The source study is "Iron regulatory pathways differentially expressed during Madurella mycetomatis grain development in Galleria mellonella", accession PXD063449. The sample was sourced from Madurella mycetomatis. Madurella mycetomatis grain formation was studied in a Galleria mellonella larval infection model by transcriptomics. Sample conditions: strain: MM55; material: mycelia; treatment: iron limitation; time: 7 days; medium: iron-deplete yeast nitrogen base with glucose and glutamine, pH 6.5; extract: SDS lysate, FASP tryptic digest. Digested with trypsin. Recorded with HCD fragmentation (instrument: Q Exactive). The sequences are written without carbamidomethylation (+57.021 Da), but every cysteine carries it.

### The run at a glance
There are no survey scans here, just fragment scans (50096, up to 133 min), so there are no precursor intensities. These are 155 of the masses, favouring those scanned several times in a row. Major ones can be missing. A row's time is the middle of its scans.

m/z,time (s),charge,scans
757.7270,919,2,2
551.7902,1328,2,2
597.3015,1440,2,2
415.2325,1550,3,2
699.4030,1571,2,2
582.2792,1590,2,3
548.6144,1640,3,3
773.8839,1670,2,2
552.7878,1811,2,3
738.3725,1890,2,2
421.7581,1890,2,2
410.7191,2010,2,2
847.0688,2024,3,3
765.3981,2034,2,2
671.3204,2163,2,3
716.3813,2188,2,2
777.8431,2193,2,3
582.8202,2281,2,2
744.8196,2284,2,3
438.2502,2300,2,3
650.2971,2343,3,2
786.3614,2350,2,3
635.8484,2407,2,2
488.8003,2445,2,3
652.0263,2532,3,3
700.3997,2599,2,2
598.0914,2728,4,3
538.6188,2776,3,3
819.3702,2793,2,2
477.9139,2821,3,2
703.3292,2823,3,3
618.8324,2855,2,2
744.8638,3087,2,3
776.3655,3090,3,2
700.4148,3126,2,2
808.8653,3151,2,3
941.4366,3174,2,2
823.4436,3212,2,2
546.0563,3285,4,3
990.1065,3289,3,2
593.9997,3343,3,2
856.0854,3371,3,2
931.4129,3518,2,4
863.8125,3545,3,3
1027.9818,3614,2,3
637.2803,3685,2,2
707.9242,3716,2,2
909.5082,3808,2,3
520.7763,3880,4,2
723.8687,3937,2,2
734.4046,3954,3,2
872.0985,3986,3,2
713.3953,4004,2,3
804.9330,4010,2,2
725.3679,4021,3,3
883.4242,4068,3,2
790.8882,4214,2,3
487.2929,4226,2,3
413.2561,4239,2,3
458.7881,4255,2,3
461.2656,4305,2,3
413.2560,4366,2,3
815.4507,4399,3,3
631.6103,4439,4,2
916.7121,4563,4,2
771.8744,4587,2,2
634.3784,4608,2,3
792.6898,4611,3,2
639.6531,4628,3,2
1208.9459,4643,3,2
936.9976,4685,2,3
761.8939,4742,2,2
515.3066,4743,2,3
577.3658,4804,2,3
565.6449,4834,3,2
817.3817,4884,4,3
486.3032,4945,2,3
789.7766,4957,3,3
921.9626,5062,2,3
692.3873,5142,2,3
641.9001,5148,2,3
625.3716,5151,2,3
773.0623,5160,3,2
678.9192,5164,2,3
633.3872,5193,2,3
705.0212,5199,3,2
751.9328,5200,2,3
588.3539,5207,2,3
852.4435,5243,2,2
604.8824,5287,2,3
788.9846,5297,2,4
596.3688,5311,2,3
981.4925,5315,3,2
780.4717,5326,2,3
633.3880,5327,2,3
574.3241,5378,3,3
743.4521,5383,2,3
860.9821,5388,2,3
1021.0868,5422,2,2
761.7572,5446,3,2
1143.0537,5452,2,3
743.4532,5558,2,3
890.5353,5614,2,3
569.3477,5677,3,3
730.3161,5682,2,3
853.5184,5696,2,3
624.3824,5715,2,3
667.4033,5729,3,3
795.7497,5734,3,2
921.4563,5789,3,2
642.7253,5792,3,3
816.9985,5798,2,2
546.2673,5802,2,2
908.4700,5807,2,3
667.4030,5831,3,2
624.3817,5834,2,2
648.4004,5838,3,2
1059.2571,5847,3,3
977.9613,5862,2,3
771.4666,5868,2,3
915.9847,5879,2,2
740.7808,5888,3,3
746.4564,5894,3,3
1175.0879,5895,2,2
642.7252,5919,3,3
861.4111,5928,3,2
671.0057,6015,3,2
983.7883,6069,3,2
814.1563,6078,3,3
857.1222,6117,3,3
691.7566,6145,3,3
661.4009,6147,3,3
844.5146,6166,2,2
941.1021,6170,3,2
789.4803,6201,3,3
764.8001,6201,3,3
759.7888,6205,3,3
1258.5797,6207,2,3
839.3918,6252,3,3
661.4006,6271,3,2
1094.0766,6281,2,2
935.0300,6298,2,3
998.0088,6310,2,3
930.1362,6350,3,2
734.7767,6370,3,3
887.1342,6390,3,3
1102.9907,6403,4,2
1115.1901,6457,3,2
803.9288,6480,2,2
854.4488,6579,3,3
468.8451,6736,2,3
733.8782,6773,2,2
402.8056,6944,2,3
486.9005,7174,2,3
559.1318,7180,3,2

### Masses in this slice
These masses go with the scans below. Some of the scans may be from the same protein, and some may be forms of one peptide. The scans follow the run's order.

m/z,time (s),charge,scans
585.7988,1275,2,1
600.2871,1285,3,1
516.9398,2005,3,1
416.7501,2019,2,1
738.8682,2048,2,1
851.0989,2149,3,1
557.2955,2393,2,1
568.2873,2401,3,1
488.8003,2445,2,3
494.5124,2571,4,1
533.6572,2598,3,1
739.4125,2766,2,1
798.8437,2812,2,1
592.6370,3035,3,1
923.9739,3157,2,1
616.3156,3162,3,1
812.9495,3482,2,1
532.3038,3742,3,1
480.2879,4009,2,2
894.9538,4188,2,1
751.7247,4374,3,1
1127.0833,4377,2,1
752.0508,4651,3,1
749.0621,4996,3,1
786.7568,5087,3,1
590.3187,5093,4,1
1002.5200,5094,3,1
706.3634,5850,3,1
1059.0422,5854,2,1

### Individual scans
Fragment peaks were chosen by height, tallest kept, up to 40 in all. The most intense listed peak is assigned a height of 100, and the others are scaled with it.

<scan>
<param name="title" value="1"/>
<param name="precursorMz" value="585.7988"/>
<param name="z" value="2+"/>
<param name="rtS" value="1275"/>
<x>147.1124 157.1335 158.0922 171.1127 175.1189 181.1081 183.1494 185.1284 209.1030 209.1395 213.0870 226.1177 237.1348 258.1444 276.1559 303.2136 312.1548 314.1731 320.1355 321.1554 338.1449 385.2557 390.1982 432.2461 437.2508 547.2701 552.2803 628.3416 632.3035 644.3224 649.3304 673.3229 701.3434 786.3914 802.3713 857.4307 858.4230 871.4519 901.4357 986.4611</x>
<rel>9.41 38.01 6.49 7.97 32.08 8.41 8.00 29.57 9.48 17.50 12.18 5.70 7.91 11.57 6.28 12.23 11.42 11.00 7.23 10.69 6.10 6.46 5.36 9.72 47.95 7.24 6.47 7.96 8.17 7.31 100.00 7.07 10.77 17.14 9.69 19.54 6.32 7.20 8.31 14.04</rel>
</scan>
Assignment: ALEAHPDVYR, probability 99%
Source protein: phosphoserine transaminase (MMYC01_208577, A0A175W2P4)
Marked peaks: 157.13 a2, 158.09 y1-NH3, 175.12 y1, 181.11 int(AH-CO), 185.13 b2, 209.10 int(AH), 213.09 int(PD), 312.15 int(PDV), 314.17 b3, 320.14 int(EAH-H2O), 321.16 y2-NH3, 338.14 int(EAH), 437.25 y3, 552.28 y4, 632.30 y5-NH3, 649.33 y5, 786.39 y6, 857.43 y7, 986.46 y8

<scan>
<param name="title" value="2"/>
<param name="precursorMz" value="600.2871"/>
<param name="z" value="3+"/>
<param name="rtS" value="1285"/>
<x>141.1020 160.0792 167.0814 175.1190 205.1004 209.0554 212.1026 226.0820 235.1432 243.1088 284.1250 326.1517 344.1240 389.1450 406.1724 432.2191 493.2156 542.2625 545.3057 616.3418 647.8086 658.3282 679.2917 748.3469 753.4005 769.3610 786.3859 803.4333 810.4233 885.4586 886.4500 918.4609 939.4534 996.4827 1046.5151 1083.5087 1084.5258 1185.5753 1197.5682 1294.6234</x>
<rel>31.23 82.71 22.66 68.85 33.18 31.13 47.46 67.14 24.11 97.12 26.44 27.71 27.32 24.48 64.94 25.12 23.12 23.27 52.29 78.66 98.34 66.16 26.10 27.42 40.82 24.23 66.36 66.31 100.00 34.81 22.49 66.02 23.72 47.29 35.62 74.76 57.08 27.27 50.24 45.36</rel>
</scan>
Assignment: NQYVPNSGEGHALQER, probability 99%
Source protein: Proteasome subunit beta type-6 (MMYC01_201034, A0A175WD64)
Marked peaks: 175.12 y1, 212.10 int(PN), 226.08 b2-NH3, 243.11 b2, 389.15 b3-NH3, 406.17 b3, 432.22 y3, 542.26 y10^2, 545.31 y4, 616.34 y5, 647.81 y12^2, 748.35 b14^2, 753.40 y6, 810.42 y7, 939.45 y8, 996.48 y9, 1083.51 y10, 1197.57 y11, 1294.62 y12

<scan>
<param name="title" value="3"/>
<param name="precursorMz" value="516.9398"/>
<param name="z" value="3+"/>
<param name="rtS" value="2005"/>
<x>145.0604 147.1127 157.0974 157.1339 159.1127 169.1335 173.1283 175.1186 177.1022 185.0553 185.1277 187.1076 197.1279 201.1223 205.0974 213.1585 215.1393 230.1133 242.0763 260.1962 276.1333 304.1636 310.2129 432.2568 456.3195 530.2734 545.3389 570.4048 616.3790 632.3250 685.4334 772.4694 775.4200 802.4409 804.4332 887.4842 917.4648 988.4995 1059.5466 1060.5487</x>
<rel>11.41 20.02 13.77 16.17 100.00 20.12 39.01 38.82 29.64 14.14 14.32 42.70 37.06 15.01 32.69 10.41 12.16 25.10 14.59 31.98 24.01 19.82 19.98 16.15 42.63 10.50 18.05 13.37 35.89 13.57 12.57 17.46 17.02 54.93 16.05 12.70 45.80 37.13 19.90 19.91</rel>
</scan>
Assignment: SVVGFAADGEALKER, probability 99%
Source protein: Proteasome subunit beta type-6 (MMYC01_201034, A0A175WD64)
Marked peaks: 157.10 int(VG), 157.13 int(AL-CO), 159.11 a2, 175.12 y1, 177.10 int(GF-CO), 185.13 int(AL), 187.11 b2, 205.10 int(GF), 276.13 int(GFA), 304.16 y2, 432.26 y3, 530.27 y10^2, 545.34 y4, 616.38 y5, 632.33 y12^2, 802.44 y7, 917.46 y8, 988.50 y9, 1059.55 y10, 1060.55 y10 13C

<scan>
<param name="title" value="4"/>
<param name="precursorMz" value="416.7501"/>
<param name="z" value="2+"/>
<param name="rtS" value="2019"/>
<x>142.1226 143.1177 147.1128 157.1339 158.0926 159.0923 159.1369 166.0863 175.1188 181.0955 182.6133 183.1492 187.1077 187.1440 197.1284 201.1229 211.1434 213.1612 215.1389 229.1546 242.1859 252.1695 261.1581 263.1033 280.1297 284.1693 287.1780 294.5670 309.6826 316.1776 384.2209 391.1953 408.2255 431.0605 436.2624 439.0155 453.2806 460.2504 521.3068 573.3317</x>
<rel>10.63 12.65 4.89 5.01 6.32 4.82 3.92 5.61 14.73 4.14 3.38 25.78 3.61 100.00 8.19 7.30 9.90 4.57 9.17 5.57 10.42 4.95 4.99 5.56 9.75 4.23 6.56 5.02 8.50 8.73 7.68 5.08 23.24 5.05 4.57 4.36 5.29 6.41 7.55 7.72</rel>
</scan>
Assignment: TIPIKNF, probability 95%
Source protein: phosphoserine transaminase (MMYC01_208577, A0A175W2P4)
Marked peaks: 166.09 y1, 183.15 int(IP-CO), 187.14 a2, 197.13 b2-H2O, 211.14 int(IP), 215.14 b2, 242.19 int(IK), 261.16 y4^2, 263.10 y2-NH3, 280.13 y2, 309.68 y5^2, 391.20 y3-NH3, 408.23 y3, 453.28 int(PIKN), 521.31 y4

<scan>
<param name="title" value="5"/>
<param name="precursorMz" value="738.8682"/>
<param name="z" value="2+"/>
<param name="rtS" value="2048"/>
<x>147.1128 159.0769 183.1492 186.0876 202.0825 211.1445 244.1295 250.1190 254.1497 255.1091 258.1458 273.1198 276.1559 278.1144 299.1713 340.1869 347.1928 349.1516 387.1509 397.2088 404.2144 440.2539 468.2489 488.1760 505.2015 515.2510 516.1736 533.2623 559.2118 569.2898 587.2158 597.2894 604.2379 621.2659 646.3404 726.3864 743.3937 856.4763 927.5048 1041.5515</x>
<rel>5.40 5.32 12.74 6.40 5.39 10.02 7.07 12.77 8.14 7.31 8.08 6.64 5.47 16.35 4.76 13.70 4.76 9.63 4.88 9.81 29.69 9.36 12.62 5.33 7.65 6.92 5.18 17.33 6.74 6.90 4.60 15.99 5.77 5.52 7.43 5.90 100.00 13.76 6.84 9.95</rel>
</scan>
Assignment: ASNYNAIPLEGAEK, probability 99%
Source protein: phosphoserine transaminase (MMYC01_208577, A0A175W2P4)
Marked peaks: 147.11 y1, 159.08 b2, 183.15 int(IP-CO), 186.09 int(NA), 202.08 int(SN), 211.14 int(IP), 250.12 int(NY-CO), 255.11 b3-H2O, 258.15 y2-H2O, 273.12 b3, 276.16 y2, 278.11 int(NY), 299.17 int(NAI), 340.19 int(PLE), 347.19 y3, 349.15 int(YNA), 387.15 int(EGAE), 397.21 int(PLEG), 404.21 y4, 468.25 int(PLEGA), 515.25 y5-H2O, 533.26 y5, 597.29 int(PLEGAE), 604.24 b6-NH3, 621.27 b6, 646.34 y6, 743.39 y7, 856.48 y8, 1041.55 y10

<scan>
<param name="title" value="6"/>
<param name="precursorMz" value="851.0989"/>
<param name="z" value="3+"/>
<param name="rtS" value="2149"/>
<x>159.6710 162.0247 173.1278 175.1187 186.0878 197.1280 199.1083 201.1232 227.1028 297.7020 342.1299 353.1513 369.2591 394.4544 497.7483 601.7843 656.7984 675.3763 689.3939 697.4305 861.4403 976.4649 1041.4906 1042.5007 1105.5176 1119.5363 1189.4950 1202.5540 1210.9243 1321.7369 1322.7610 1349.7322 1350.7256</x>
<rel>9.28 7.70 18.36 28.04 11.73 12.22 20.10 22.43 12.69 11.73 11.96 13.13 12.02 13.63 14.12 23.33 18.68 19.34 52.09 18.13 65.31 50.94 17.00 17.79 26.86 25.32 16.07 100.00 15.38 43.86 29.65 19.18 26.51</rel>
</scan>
Assignment: LSLGVARPQNAGGQPEDGDSSIQVR, probability 90%
Source protein: Nucleoporin NDC1 (MMYC01_202390, A0A175W946)
Marked peaks: 173.13 a2, 175.12 y1, 186.09 int(NA), 199.11 int(PE-CO), 201.12 b2, 227.10 int(PE), 342.13 int(PED), 601.78 y11^2, 656.80 y12-H2O^2, 675.38 b14^2, 689.39 y6, 697.43 b7, 861.44 y8, 976.46 y9, 1041.49 y20^2, 1105.52 y10, 1119.54 y22^2, 1202.55 y11, 1321.74 a14, 1349.73 b14, 1350.73 b14 13C

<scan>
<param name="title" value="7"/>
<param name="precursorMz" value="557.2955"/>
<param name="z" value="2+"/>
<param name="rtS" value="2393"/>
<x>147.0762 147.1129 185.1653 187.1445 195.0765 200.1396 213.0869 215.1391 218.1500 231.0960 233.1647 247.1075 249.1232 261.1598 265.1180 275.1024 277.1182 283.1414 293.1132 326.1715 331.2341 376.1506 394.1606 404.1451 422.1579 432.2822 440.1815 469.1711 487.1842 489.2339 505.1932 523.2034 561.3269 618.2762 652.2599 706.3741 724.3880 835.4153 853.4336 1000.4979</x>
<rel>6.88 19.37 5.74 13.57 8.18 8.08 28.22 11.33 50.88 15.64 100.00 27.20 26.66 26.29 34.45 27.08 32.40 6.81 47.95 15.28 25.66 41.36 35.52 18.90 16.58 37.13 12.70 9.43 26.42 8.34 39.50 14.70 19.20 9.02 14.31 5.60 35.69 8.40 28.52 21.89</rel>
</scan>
Assignment: IFEYETIAK, probability 99%
Source protein: phosphoserine transaminase (MMYC01_208577, A0A175W2P4)
Marked peaks: 147.11 y1, 187.14 int(TI-CO), 200.14 y2-H2O, 213.09 int(ET-H2O), 215.14 int(TI), 218.15 y2, 231.10 int(ET), 233.16 a2, 249.12 int(FE-CO), 261.16 b2, 265.12 int(EY-CO), 275.10 int(EY-H2O), 277.12 int(FE), 293.11 int(EY), 331.23 y3, 376.15 int(YET-H2O), 394.16 int(YET), 404.15 int(EYE-H2O), 422.16 int(EYE), 432.28 y4, 440.18 int(FEY), 523.20 int(EYET), 561.33 y5, 706.37 y6-H2O, 724.39 y6, 835.42 y7-H2O, 853.43 y7, 1000.50 y8

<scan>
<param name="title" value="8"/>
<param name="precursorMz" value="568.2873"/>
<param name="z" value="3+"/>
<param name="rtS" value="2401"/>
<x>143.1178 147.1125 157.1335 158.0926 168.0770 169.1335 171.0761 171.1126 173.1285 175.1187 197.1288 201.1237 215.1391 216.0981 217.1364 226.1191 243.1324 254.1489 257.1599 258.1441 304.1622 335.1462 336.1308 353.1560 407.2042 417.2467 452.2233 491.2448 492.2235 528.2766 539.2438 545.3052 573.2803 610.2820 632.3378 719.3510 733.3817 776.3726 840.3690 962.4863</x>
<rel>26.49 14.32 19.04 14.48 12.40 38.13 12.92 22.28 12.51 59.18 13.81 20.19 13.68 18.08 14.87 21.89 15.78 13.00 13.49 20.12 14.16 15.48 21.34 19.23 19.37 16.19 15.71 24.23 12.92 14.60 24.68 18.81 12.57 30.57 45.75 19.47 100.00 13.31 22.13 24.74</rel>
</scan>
Assignment: QGLEEAIDKDLSEQK, probability 85%; else something unlisted, probability 15%
Source protein: Upstream activation factor subunit spp27 (MMYC01_208944, A0A175VTP3)
Marked peaks: 147.11 y1, 158.09 a2, 168.08 b2-H2O, 257.16 y2-H2O, 258.14 y2-NH3, 491.24 y4, 539.24 b5-H2O, 610.28 b6-H2O, 719.35 y6, 962.49 y8

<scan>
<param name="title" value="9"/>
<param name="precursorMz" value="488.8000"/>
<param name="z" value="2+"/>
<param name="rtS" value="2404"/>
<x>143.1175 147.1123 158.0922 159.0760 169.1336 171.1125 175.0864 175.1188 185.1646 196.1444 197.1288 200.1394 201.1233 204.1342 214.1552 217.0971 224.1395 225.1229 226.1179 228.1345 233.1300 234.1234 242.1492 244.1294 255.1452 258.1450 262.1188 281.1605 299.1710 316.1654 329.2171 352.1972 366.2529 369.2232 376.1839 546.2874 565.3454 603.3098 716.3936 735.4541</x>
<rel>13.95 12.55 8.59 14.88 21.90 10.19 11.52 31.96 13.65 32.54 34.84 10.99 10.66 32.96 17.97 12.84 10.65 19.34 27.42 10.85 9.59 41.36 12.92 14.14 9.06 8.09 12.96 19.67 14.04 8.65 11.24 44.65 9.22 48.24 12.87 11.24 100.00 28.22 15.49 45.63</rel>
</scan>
Assignment: QLGLPVPPR, probability 99%
Source protein: phosphoserine transaminase (MMYC01_208577, A0A175W2P4)
Marked peaks: 143.12 int(LG-CO), 158.09 y1-NH3, 169.13 int(PV-CO), 171.11 int(LG), 175.12 y1, 197.13 int(PV), 214.16 a2, 224.14 b2-H2O, 225.12 b2-NH3, 242.15 b2, 255.15 y2-NH3, 281.16 b3-H2O, 299.17 b3, 352.20 y3-NH3, 369.22 y3, 565.35 y5, 735.45 y7

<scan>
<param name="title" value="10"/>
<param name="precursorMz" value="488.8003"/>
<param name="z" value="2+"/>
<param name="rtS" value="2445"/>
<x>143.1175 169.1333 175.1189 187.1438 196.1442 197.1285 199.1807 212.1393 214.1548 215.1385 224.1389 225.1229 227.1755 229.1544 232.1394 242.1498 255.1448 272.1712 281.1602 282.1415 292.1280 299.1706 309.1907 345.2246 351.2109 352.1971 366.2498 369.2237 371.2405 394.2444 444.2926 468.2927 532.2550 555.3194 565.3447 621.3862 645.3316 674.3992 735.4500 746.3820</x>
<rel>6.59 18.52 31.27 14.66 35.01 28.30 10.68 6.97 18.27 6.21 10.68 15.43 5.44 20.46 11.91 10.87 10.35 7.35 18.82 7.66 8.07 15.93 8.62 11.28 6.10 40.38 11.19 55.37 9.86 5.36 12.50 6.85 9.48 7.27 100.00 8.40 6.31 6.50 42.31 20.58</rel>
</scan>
Same precursor as scan 9. The peaks in common include that scan's b2, b3, y1, y3, y5 and y7.
Assignment: QLGLPVPPR, probability 99%
Source protein: phosphoserine transaminase (MMYC01_208577, A0A175W2P4)
Marked peaks: 169.13 int(PV-CO), 175.12 y1, 197.13 int(PV), 214.15 a2, 224.14 b2-H2O, 225.12 b2-NH3, 242.15 b2, 255.14 y2-NH3, 272.17 y2, 281.16 b3-H2O, 282.14 b3-NH3, 299.17 b3, 351.21 y3-H2O, 352.20 y3-NH3, 369.22 y3, 394.24 b4-H2O, 468.29 y4, 565.34 y5, 735.45 y7

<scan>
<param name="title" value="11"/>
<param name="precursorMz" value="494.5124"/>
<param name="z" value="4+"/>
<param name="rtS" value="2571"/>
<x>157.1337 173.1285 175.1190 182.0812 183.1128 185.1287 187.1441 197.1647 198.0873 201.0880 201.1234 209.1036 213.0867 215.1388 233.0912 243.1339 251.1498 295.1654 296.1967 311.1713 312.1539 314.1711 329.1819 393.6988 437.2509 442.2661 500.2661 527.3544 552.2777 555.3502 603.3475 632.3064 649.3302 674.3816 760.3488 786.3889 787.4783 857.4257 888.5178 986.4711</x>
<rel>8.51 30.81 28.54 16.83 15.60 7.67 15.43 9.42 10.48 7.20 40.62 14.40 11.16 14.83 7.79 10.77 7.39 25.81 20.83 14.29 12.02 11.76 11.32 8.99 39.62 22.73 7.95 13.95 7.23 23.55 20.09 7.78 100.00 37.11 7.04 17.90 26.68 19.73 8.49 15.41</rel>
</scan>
Relative to scan 1, the neutral mass is about 804.44 Da heavier. Shared peaks include scan 1's y1, y3, y4, y5, y6, y7 and y8.
Assignment: KAELIYSALEAHPDVYR, probability 99%
Source protein: phosphoserine transaminase (MMYC01_208577, A0A175W2P4)
Marked peaks: 157.13 int(AL-CO), 175.12 y1, 183.11 b2-NH3, 185.13 int(AL), 201.09 int(AE), 209.10 int(AH), 213.09 int(PD), 215.14 int(EL-CO), 243.13 int(EL), 311.17 b3-H2O, 312.15 b3-NH3, 314.17 int(AEL), 329.18 b3, 393.70 y6^2, 437.25 y3, 442.27 b4, 527.35 a5, 552.28 y4, 555.35 b5, 632.31 y5-NH3, 649.33 y5, 786.39 y6, 857.43 y7, 986.47 y8

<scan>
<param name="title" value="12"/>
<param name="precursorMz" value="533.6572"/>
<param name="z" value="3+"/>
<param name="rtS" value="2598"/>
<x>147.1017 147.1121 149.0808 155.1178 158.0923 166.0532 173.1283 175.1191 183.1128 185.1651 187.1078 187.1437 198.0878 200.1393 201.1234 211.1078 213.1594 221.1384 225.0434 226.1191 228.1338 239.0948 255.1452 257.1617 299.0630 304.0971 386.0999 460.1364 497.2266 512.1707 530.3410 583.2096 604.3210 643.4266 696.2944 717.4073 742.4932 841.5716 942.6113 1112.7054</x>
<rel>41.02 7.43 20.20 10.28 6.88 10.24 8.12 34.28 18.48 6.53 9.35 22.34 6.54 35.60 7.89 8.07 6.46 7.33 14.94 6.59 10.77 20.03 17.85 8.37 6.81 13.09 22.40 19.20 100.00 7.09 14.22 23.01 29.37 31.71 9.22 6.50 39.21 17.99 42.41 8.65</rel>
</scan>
Assignment: NLGTTGITVVIINKR, probability 99%
Source protein: phosphoserine transaminase (MMYC01_208577, A0A175W2P4)
Marked peaks: 158.09 y1-NH3, 175.12 y1, 200.14 a2, 211.11 b2-NH3, 228.13 b2, 257.16 a3, 530.34 y4, 643.43 y5, 742.49 y6, 841.57 y7, 942.61 y8, 1112.71 y10
Apparently also in the isolation window: DGHSDAINALAFNPR [z=3] - 512.17 b5, 583.21 b6, 604.32 y5, 696.29 b7, 717.41 y6

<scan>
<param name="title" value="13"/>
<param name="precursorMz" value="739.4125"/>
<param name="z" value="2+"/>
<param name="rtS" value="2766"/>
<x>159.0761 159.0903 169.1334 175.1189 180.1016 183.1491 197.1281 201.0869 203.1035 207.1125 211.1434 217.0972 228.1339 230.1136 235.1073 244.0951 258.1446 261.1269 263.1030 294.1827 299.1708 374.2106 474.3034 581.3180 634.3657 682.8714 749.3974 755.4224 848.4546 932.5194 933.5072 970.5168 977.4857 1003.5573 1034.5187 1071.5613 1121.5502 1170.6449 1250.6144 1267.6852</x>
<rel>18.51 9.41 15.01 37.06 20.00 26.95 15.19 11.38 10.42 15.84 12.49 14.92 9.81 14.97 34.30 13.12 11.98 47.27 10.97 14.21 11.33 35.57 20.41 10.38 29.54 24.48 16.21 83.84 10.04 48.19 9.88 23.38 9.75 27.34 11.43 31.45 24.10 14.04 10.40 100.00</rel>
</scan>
Assignment: LPPVTSQPPAALMR, probability 99%
Source protein: phosphoserine transaminase (MMYC01_208577, A0A175W2P4)
Marked peaks: 175.12 y1, 183.15 a2, 211.14 b2, 294.18 int(PPV), 682.87 y13^2, 755.42 y7, 970.52 y9, 1071.56 y10, 1267.69 y12

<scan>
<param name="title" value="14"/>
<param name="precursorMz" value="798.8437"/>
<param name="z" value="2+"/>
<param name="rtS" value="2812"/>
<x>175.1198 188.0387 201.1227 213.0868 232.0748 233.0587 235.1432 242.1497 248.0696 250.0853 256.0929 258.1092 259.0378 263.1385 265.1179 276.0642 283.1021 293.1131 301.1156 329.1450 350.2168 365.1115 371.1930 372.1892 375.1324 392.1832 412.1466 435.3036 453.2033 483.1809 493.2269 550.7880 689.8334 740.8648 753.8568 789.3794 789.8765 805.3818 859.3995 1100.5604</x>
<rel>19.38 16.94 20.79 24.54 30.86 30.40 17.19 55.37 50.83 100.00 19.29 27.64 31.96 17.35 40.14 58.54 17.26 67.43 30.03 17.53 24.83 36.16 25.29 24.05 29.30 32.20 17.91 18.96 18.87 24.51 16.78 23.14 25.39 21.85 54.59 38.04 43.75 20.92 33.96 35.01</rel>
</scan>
Assignment: none found

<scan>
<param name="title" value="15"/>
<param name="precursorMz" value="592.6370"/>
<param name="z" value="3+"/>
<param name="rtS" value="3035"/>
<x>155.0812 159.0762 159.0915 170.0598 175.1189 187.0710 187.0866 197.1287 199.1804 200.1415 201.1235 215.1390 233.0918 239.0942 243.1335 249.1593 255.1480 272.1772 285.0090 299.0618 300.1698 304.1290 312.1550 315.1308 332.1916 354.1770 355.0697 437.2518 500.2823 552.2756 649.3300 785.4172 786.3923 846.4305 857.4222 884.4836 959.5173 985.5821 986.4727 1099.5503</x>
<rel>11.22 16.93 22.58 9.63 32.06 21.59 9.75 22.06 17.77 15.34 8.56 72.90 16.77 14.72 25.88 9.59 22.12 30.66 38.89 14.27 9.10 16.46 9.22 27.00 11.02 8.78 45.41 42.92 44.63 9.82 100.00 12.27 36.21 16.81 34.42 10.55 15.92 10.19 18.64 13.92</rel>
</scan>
Against scan 11, the neutral mass is about 199.13 Da lighter. Recurring here: scan 11's y1, y3, y4, y5, y6, y7 and y8. Shifted by that mass: scan 11's b4 to 243.13 (b2 here).
Assignment: ELIYSALEAHPDVYR, probability 99%
Source protein: phosphoserine transaminase (MMYC01_208577, A0A175W2P4)
Marked peaks: 159.08 int(SA), 175.12 y1, 215.14 a2, 243.13 b2, 312.16 int(PDV), 437.25 y3, 552.28 y4, 649.33 y5, 786.39 y6, 857.42 y7, 986.47 y8, 1099.55 y9

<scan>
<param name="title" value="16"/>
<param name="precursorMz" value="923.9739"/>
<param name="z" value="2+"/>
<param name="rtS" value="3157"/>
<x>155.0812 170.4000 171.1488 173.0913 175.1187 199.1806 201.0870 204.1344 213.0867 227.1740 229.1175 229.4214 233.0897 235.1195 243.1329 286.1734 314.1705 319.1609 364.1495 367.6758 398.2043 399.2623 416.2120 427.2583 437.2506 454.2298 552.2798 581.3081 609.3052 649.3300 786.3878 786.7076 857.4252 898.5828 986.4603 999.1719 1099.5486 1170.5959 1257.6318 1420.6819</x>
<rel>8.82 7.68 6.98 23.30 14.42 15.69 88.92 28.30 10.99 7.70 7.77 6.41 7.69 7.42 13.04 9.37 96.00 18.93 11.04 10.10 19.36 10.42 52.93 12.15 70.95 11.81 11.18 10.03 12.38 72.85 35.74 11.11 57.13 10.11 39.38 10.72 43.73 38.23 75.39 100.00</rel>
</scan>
Against scan 15, this peptide measures about 71.04 Da heavier. Recurring here: scan 15's y1, y3, y4, y5, y6, y7, y8 and y9. Shifted by that mass: that scan's b2 to 314.17 (b3 here).
Assignment: AELIYSALEAHPDVYR, probability 99%
Source protein: phosphoserine transaminase (MMYC01_208577, A0A175W2P4)
Marked peaks: 173.09 a2, 175.12 y1, 199.18 int(LI-CO), 201.09 b2, 213.09 int(PD), 227.17 int(LI), 235.12 int(HP), 243.13 int(EL), 286.17 a3, 314.17 b3, 399.26 a4, 427.26 b4, 437.25 y3, 552.28 y4, 649.33 y5, 786.39 y6, 857.43 y7, 986.46 y8, 1099.55 y9, 1170.60 y10, 1257.63 y11, 1420.68 y12

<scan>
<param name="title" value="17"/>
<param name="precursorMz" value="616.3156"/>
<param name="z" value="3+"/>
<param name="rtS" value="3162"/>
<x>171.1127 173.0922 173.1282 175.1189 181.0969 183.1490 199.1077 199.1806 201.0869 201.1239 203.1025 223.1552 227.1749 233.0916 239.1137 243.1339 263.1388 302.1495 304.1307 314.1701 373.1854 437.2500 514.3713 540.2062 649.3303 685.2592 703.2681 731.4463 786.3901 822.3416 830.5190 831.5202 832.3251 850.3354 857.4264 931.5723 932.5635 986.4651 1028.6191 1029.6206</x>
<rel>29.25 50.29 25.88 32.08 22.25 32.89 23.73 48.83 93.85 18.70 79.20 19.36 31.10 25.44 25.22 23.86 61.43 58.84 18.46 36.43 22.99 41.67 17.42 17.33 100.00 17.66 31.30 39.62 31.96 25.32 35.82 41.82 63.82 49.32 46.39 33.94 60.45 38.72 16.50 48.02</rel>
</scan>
The same neutral mass as scan 16, at another charge and at about the same time. Shared peaks include that scan's b2, b3, y1, y3, y5, y6, y7 and y8.
Assignment: AELIYSALEAHPDVYR, probability 99%
Source protein: phosphoserine transaminase (MMYC01_208577, A0A175W2P4)
Marked peaks: 173.09 a2, 175.12 y1, 201.09 b2, 314.17 b3, 437.25 y3, 649.33 y5, 786.39 y6, 857.43 y7, 986.47 y8

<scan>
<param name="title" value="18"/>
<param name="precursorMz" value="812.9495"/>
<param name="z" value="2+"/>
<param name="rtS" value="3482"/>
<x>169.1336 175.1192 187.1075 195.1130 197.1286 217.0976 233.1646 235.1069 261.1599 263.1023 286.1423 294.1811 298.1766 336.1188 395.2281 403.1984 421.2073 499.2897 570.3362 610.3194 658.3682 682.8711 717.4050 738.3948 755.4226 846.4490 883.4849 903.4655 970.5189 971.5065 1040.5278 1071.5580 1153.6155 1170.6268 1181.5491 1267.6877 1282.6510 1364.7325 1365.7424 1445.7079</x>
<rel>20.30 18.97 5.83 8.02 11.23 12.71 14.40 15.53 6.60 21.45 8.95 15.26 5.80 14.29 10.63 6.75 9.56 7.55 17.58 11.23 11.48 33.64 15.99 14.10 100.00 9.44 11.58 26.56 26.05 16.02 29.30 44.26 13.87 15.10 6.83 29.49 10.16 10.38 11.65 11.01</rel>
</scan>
Compared with scan 13, this peptide measures about 147.07 Da heavier. The peaks in common include that scan's y1, y7, y9, y10, y12 and y13^2.
Assignment: FLPPVTSQPPAALMR, probability 99%
Source protein: phosphoserine transaminase (MMYC01_208577, A0A175W2P4)
Marked peaks: 169.13 int(PV-CO), 175.12 y1, 195.11 int(PP), 197.13 int(PV), 233.16 a2, 261.16 b2, 294.18 int(PPV), 298.18 int(PVT), 395.23 int(PPVT), 610.32 int(PPVTSQ), 658.37 y6, 682.87 y13^2, 738.39 y7-NH3, 755.42 y7, 883.48 y8, 970.52 y9, 1071.56 y10, 1153.62 y11-NH3, 1170.63 y11, 1267.69 y12, 1364.73 y13, 1365.74 y13 13C
Apparently also in the isolation window: FDVGETENTYELHGEFPGLQR [z=3] - 263.10 b2, 570.34 y5, 717.41 y6, 846.45 y7, 903.47 y8, 1040.53 y9, 1282.65 y11, 1445.71 y12

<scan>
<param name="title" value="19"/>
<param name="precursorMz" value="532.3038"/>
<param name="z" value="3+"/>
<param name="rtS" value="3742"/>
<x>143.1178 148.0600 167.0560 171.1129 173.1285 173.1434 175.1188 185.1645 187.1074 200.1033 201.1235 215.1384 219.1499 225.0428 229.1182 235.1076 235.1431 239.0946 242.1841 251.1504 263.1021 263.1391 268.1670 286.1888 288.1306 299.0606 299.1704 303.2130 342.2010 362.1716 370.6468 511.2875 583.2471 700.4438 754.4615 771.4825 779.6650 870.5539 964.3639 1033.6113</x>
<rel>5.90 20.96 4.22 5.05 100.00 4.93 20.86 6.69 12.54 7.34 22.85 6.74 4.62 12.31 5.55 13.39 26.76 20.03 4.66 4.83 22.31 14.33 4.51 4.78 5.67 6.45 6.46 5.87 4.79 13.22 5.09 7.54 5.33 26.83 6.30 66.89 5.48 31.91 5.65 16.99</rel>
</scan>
Assignment: SIFDVYVAGQVLKR, probability 99%
Source protein: phosphoserine transaminase (MMYC01_208577, A0A175W2P4)
Marked peaks: 143.12 int(VA-CO), 171.11 int(VA), 173.13 a2, 175.12 y1, 201.12 b2, 235.11 int(FD-CO), 235.14 int(VY-CO), 242.18 int(LK), 263.10 int(FD), 263.14 int(VY), 286.19 y2-NH3, 303.21 y2, 362.17 int(FDV), 700.44 y6, 754.46 y7-NH3, 771.48 y7, 870.55 y8, 1033.61 y9

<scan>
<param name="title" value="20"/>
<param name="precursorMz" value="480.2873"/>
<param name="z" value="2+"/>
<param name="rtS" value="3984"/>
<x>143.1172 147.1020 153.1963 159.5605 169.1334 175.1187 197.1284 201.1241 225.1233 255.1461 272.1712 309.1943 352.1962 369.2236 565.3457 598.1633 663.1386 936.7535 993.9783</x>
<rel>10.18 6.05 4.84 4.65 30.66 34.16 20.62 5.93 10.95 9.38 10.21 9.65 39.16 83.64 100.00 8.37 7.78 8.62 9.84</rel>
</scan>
Relative to scan 9, the neutral mass is about 17.03 Da lighter. The peaks in common include that scan's y1, y3 and y5. Moved by the same mass: that scan's b2 to 225.12.
Assignment: [-17.0265]-QLGLPVPPR, probability 99%
Source protein: phosphoserine transaminase (MMYC01_208577, A0A175W2P4)
Marked peaks: 175.12 y1, 197.13 a2, 225.12 b2, 255.15 y2-NH3, 272.17 y2, 352.20 y3-NH3, 369.22 y3, 565.35 y5

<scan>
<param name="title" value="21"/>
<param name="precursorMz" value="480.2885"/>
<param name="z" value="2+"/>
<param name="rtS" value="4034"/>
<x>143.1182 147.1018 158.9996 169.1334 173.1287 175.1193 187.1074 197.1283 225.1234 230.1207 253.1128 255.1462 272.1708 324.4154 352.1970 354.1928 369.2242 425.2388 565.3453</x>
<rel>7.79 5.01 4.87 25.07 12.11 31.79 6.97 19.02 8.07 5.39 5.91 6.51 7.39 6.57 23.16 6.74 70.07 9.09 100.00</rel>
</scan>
Same precursor as scan 20. Shared peaks include that scan's b2, y1, y2, y3 and y5.
Assignment: [-17.0265]-QLGLPVPPR, probability 99%
Source protein: phosphoserine transaminase (MMYC01_208577, A0A175W2P4)
Marked peaks: 175.12 y1, 197.13 a2, 225.12 b2, 255.15 y2-NH3, 272.17 y2, 352.20 y3-NH3, 369.22 y3, 565.35 y5

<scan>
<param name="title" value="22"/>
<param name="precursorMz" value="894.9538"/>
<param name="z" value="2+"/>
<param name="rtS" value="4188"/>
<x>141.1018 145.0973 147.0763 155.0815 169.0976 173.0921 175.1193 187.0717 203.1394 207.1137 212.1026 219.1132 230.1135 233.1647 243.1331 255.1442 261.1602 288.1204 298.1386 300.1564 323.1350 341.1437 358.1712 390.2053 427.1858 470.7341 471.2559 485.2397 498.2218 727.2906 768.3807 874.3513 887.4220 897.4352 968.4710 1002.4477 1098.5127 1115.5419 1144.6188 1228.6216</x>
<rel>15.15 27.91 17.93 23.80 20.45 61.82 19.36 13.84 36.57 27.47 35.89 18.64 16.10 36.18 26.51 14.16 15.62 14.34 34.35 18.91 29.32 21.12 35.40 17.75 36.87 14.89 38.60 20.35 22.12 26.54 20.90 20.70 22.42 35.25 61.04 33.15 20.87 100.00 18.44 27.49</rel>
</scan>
Assignment: IKGGDPAEEAFLEGATAL, probability 90%
Source protein: phosphoserine transaminase (MMYC01_208577, A0A175W2P4)
Marked peaks: 203.14 y2, 212.10 int(GAT-H2O), 230.11 int(GAT), 298.14 int(PAE), 300.16 int(LEG), 341.14 int(GDPA), 358.17 int(KGGD), 390.21 int(FLE), 427.19 int(PAEE), 471.26 b5, 498.22 int(PAEEA), 768.38 b8, 897.44 b9, 968.47 b10, 1098.51 b11-NH3, 1115.54 b11, 1228.62 b12

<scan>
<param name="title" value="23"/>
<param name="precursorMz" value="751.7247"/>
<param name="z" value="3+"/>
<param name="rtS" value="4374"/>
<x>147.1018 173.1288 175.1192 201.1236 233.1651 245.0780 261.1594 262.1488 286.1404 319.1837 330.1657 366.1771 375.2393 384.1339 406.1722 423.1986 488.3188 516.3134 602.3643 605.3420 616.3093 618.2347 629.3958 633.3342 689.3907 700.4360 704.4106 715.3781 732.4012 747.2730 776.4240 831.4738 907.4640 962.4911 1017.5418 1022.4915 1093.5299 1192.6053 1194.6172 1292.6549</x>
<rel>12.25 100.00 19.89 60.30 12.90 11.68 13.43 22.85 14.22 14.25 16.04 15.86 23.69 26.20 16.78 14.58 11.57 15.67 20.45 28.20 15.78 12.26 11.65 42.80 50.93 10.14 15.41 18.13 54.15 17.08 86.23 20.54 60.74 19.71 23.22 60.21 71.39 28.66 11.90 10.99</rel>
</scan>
Assignment: SLEPGPNGPIVVADMSSNILSR, probability 99%
Source protein: phosphoserine transaminase (MMYC01_208577, A0A175W2P4)
Marked peaks: 173.13 a2, 175.12 y1, 201.12 b2, 262.15 y2, 286.14 int(VAD), 330.17 b3, 366.18 int(PGPN), 375.24 y3, 423.20 int(PGPNG), 488.32 y4, 602.36 y5, 689.39 y6, 776.42 y7, 907.46 y8, 962.49 b10, 1022.49 y9, 1093.53 y10, 1192.61 y11

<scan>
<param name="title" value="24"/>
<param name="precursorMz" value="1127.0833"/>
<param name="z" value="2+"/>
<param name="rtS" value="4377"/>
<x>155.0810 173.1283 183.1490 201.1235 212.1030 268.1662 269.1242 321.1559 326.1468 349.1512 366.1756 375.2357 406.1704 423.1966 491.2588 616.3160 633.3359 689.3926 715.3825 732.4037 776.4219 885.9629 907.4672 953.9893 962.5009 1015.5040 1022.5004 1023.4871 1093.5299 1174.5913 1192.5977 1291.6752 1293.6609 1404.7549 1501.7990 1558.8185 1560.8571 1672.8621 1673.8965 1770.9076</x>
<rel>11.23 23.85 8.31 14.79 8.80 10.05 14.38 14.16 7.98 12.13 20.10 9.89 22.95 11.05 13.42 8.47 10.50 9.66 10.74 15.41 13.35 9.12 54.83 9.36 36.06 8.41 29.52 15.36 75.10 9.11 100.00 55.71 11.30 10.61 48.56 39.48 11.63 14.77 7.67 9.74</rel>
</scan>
Same neutral mass as scan 23, at another charge and at about the same time. Recurring here: that scan's b10, y3, y6, y7, y8, y9, y10 and y11.
Assignment: SLEPGPNGPIVVADMSSNILSR, probability 99%
Source protein: phosphoserine transaminase (MMYC01_208577, A0A175W2P4)
Marked peaks: 155.08 int(PG), 173.13 a2, 201.12 b2, 212.10 int(PN), 268.17 int(GPI), 269.12 int(GPN), 326.15 int(GPNG), 366.18 int(PGPN), 375.24 y3, 423.20 int(PGPNG), 689.39 y6, 776.42 y7, 907.47 y8, 953.99 y19-NH3^2, 962.50 b10, 1022.50 y9, 1093.53 y10, 1174.59 y11-H2O, 1192.60 y11, 1291.68 y12, 1404.75 y13, 1501.80 y14, 1558.82 y15, 1672.86 y16

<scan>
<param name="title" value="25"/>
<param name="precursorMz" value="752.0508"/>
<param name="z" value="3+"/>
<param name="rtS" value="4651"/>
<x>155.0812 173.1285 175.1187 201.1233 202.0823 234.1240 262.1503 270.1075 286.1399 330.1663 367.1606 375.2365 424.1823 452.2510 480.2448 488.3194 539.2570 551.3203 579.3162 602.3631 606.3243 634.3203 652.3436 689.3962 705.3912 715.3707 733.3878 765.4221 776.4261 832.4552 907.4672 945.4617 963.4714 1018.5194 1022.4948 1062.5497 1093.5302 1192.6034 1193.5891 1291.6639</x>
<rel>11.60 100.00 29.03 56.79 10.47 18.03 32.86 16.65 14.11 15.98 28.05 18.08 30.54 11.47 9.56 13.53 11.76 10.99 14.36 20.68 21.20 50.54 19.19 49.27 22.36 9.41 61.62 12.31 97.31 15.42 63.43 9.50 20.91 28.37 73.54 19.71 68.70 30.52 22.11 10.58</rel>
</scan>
Relative to scan 23, this peptide measures about 0.98 Da heavier. The peaks in common include scan 23's y4, y5, y6, y7, y8, y9, y10 and y11. Shifted by that mass: that scan's b10 to 963.47.
Assignment: SLEPGPN[+0.9840]GPIVVADMSSNILSR, probability 90%
Source protein: phosphoserine transaminase (MMYC01_208577, A0A175W2P4)
Marked peaks: 155.08 int(PG), 173.13 a2, 175.12 y1, 201.12 b2, 202.08 int(SN), 262.15 y2, 270.11 int(GPN[+0.9840]), 286.14 int(VAD), 330.17 b3, 367.16 int(PGPN[+0.9840]), 375.24 y3, 424.18 int(PGPN[+0.9840]G), 480.24 int(PN[+0.9840]GPI), 488.32 y4, 579.32 int(PN[+0.9840]GPIV), 602.36 y5, 689.40 y6, 776.43 y7, 907.47 y8, 945.46 b10-H2O, 963.47 b10, 1018.52 y20-H2O^2, 1022.49 y9, 1062.55 b11, 1093.53 y10, 1192.60 y11, 1291.66 y12

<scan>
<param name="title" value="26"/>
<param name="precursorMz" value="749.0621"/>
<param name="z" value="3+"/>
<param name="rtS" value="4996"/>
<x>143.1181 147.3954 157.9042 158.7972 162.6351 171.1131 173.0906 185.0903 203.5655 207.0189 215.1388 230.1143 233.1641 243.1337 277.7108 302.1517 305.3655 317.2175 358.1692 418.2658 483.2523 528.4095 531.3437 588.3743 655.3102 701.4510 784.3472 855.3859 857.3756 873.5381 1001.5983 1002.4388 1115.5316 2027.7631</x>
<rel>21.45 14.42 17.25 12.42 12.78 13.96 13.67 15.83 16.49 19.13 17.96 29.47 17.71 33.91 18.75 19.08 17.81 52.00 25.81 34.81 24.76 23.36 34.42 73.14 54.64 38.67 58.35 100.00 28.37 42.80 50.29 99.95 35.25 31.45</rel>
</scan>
Assignment: KGGDPAEEAFLEGATALGLTGLK, probability 99%
Source protein: phosphoserine transaminase (MMYC01_208577, A0A175W2P4)
Marked peaks: 143.12 int(LG-CO), 171.11 int(LG), 173.09 int(AT), 215.14 int(LT), 230.11 int(GAT), 243.13 int(LE), 317.22 y3, 358.17 b4, 418.27 y4, 531.34 y5, 588.37 y6, 655.31 b7, 701.45 y7, 784.35 b8, 855.39 b9, 873.54 y9, 1001.60 y11, 1002.44 b10, 1115.53 b11

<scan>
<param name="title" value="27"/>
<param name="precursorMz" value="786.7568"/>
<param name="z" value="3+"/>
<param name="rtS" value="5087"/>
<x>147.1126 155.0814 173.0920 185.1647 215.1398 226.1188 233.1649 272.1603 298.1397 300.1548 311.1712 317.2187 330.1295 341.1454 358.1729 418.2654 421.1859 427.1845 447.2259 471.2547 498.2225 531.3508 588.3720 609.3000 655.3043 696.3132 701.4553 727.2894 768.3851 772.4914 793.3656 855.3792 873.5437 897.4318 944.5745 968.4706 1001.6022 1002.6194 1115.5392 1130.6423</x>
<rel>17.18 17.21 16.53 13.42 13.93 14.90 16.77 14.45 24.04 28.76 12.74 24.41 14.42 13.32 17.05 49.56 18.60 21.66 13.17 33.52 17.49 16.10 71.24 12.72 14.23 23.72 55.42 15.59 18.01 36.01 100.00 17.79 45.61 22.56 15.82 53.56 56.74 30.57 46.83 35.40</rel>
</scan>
Relative to scan 26, the neutral mass is about 113.08 Da heavier. Shared peaks include scan 26's y3, y4, y5, y6, y7, y9 and y11. Moved by the same mass: scan 26's b4 to 471.25 (b5 here), b7 to 768.39 (b8 here), b8 to 897.43 (b9 here), b9 to 968.47 (b10 here), b10 to 1115.54 (b11 here).
Assignment: IKGGDPAEEAFLEGATALGLTGLK, probability 99%
Source protein: phosphoserine transaminase (MMYC01_208577, A0A175W2P4)
Marked peaks: 147.11 y1, 155.08 int(AT-H2O), 173.09 int(AT), 215.14 int(LT), 272.16 int(GLT), 298.14 int(PAE), 300.15 int(LEG), 311.17 b7-H2O^2, 317.22 y3, 330.13 int(AEE), 341.15 int(GDPA), 358.17 int(KGGD), 418.27 y4, 427.18 int(PAEE), 447.23 int(FLEG), 471.25 b5, 498.22 int(PAEEA), 531.35 y5, 588.37 y6, 701.46 y7, 768.39 b8, 772.49 y8, 873.54 y9, 897.43 b9, 944.57 y10, 968.47 b10, 1001.60 y11, 1115.54 b11, 1130.64 y12

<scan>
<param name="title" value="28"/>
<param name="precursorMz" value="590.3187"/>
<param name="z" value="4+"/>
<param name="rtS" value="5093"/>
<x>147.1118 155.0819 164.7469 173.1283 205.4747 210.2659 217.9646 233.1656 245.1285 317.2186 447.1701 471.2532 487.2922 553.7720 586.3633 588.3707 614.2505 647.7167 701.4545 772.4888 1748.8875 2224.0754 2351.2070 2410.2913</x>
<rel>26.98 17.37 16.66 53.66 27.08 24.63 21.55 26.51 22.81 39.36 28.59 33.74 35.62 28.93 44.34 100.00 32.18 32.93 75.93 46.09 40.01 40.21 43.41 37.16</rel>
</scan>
The same neutral mass as scan 27, at another charge and at about the same time. Shared peaks include scan 27's b5, y1, y3, y6, y7 and y8.
Assignment: IKGGDPAEEAFLEGATALGLTGLK, probability 90%
Source protein: phosphoserine transaminase (MMYC01_208577, A0A175W2P4)
Marked peaks: 147.11 y1, 317.22 y3, 471.25 b5, 588.37 y6, 701.45 y7, 772.49 y8

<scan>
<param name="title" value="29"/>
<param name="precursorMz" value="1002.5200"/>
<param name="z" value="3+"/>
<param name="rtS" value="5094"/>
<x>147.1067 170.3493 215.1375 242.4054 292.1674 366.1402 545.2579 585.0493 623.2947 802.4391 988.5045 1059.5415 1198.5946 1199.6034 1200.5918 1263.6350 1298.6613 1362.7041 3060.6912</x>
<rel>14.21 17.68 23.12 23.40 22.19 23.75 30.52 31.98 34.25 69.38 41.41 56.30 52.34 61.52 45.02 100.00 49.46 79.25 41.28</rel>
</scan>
Assignment: IGGTTADQSDANIVLSVVGFAADGEALKER picked at isotope +1, probability 55%; else something unlisted, probability 45%
Source protein: Proteasome subunit beta type-6 (MMYC01_201034, A0A175WD64), if the peptide is right
Marked peaks: 802.44 y7, 988.50 y9, 1059.54 y10, 1263.64 y12, 1362.70 y13

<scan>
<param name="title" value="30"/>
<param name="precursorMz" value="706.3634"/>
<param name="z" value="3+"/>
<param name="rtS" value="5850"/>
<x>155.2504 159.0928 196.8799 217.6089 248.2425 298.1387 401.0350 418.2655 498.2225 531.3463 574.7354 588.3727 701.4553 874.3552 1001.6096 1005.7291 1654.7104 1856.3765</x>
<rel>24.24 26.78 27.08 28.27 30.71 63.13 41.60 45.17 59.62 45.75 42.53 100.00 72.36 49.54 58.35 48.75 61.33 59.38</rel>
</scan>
Relative to scan 26, this peptide measures about 128.10 Da lighter. Recurring here: scan 26's y4, y5, y6, y7 and y11. Moved by the same mass: scan 26's b10 to 874.36 (b9 here).
Assignment: GGDPAEEAFLEGATALGLTGLK, probability 90%
Source protein: phosphoserine transaminase (MMYC01_208577, A0A175W2P4)
Marked peaks: 298.14 int(PAE), 418.27 y4, 498.22 int(PAEEA), 531.35 y5, 588.37 y6, 701.46 y7, 874.36 b9, 1001.61 y11

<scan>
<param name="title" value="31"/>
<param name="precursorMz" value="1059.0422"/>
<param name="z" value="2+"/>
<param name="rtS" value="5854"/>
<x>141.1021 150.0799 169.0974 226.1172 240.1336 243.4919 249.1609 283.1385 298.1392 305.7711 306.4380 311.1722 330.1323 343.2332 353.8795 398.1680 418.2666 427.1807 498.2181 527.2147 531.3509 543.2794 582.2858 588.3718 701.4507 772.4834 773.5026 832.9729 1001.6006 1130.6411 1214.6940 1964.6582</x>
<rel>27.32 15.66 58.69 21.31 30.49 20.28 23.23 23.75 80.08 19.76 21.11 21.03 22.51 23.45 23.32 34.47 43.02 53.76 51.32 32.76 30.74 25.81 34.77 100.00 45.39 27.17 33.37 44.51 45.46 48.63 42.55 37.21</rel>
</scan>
The same neutral mass as scan 30, in a different charge state and at about the same time. Recurring here: that scan's y4, y5, y6, y7 and y11.
Assignment: GGDPAEEAFLEGATALGLTGLK, probability 90%
Source protein: phosphoserine transaminase (MMYC01_208577, A0A175W2P4)
Marked peaks: 298.14 int(PAE), 330.13 int(AEE), 398.17 b5, 418.27 y4, 427.18 int(PAEE), 498.22 int(PAEEA), 527.21 b6, 531.35 y5, 588.37 y6, 701.45 y7, 1001.60 y11, 1130.64 y12

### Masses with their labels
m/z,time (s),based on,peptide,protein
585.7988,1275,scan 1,ALEAHPDVYR,phosphoserine transaminase (A0A175W2P4)
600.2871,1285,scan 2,NQYVPNSGEGHALQER,Proteasome subunit beta type-6 (A0A175WD64)
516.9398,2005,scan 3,SVVGFAADGEALKER,Proteasome subunit beta type-6 (A0A175WD64)
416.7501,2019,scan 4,TIPIKNF,phosphoserine transaminase (A0A175W2P4)
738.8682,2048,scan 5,ASNYNAIPLEGAEK,phosphoserine transaminase (A0A175W2P4)
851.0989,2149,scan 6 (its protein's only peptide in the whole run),LSLGVARPQNAGGQPEDGDSSIQVR,Nucleoporin NDC1 (A0A175W946) (rests on one peptide)
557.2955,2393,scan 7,IFEYETIAK,phosphoserine transaminase (A0A175W2P4)
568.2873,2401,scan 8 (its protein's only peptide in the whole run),QGLEEAIDKDLSEQK,Upstream activation factor subunit spp27 (A0A175VTP3) (rests on one peptide)
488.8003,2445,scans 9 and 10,QLGLPVPPR,phosphoserine transaminase (A0A175W2P4)
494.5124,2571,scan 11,KAELIYSALEAHPDVYR,phosphoserine transaminase (A0A175W2P4)
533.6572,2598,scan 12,NLGTTGITVVIINKR,phosphoserine transaminase (A0A175W2P4)
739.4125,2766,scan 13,LPPVTSQPPAALMR,phosphoserine transaminase (A0A175W2P4)
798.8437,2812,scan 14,unknown,-
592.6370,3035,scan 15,ELIYSALEAHPDVYR,phosphoserine transaminase (A0A175W2P4)
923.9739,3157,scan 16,AELIYSALEAHPDVYR,phosphoserine transaminase (A0A175W2P4)
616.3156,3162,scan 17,AELIYSALEAHPDVYR,phosphoserine transaminase (A0A175W2P4)
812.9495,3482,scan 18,FLPPVTSQPPAALMR,phosphoserine transaminase (A0A175W2P4)
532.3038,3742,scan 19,SIFDVYVAGQVLKR,phosphoserine transaminase (A0A175W2P4)
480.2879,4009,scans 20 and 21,[-17.0265]-QLGLPVPPR,phosphoserine transaminase (A0A175W2P4)
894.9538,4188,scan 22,IKGGDPAEEAFLEGATAL,phosphoserine transaminase (A0A175W2P4)
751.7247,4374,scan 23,SLEPGPNGPIVVADMSSNILSR,phosphoserine transaminase (A0A175W2P4)
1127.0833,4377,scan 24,SLEPGPNGPIVVADMSSNILSR,phosphoserine transaminase (A0A175W2P4)
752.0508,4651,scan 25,SLEPGPN[+0.9840]GPIVVADMSSNILSR,phosphoserine transaminase (A0A175W2P4)
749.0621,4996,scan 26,KGGDPAEEAFLEGATALGLTGLK,phosphoserine transaminase (A0A175W2P4)
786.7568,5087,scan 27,IKGGDPAEEAFLEGATALGLTGLK,phosphoserine transaminase (A0A175W2P4)
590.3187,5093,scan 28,IKGGDPAEEAFLEGATALGLTGLK,phosphoserine transaminase (A0A175W2P4)
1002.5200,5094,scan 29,IGGTTADQSDANIVLSVVGFAADGEALKER picked at isotope +1 (uncertain),"Proteasome subunit beta type-6 (A0A175WD64), if the peptide is right"
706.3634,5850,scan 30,GGDPAEEAFLEGATALGLTGLK,phosphoserine transaminase (A0A175W2P4)
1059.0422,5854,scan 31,GGDPAEEAFLEGATALGLTGLK,phosphoserine transaminase (A0A175W2P4)

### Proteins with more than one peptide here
- Scans 1, 4, 5, 7, 9, 10, 11, 12, 13, 15, 16, 17, 18, 19, 20, 21, 22, 23, 24, 25, 26, 27, 28, 30 and 31: 17 peptides of phosphoserine transaminase (MMYC01_208577, A0A175W2P4). These scans cover residues 194-222, 232-279, 288-301, 319-335, 352-375 and 385-398 of its 413 residues.
- Scans 2 and 3: 2 peptides of Proteasome subunit beta type-6 (MMYC01_201034, A0A175WD64). These scans cover residues 94-108 and 198-213 of its 265 residues. Scan 29 may belong here too.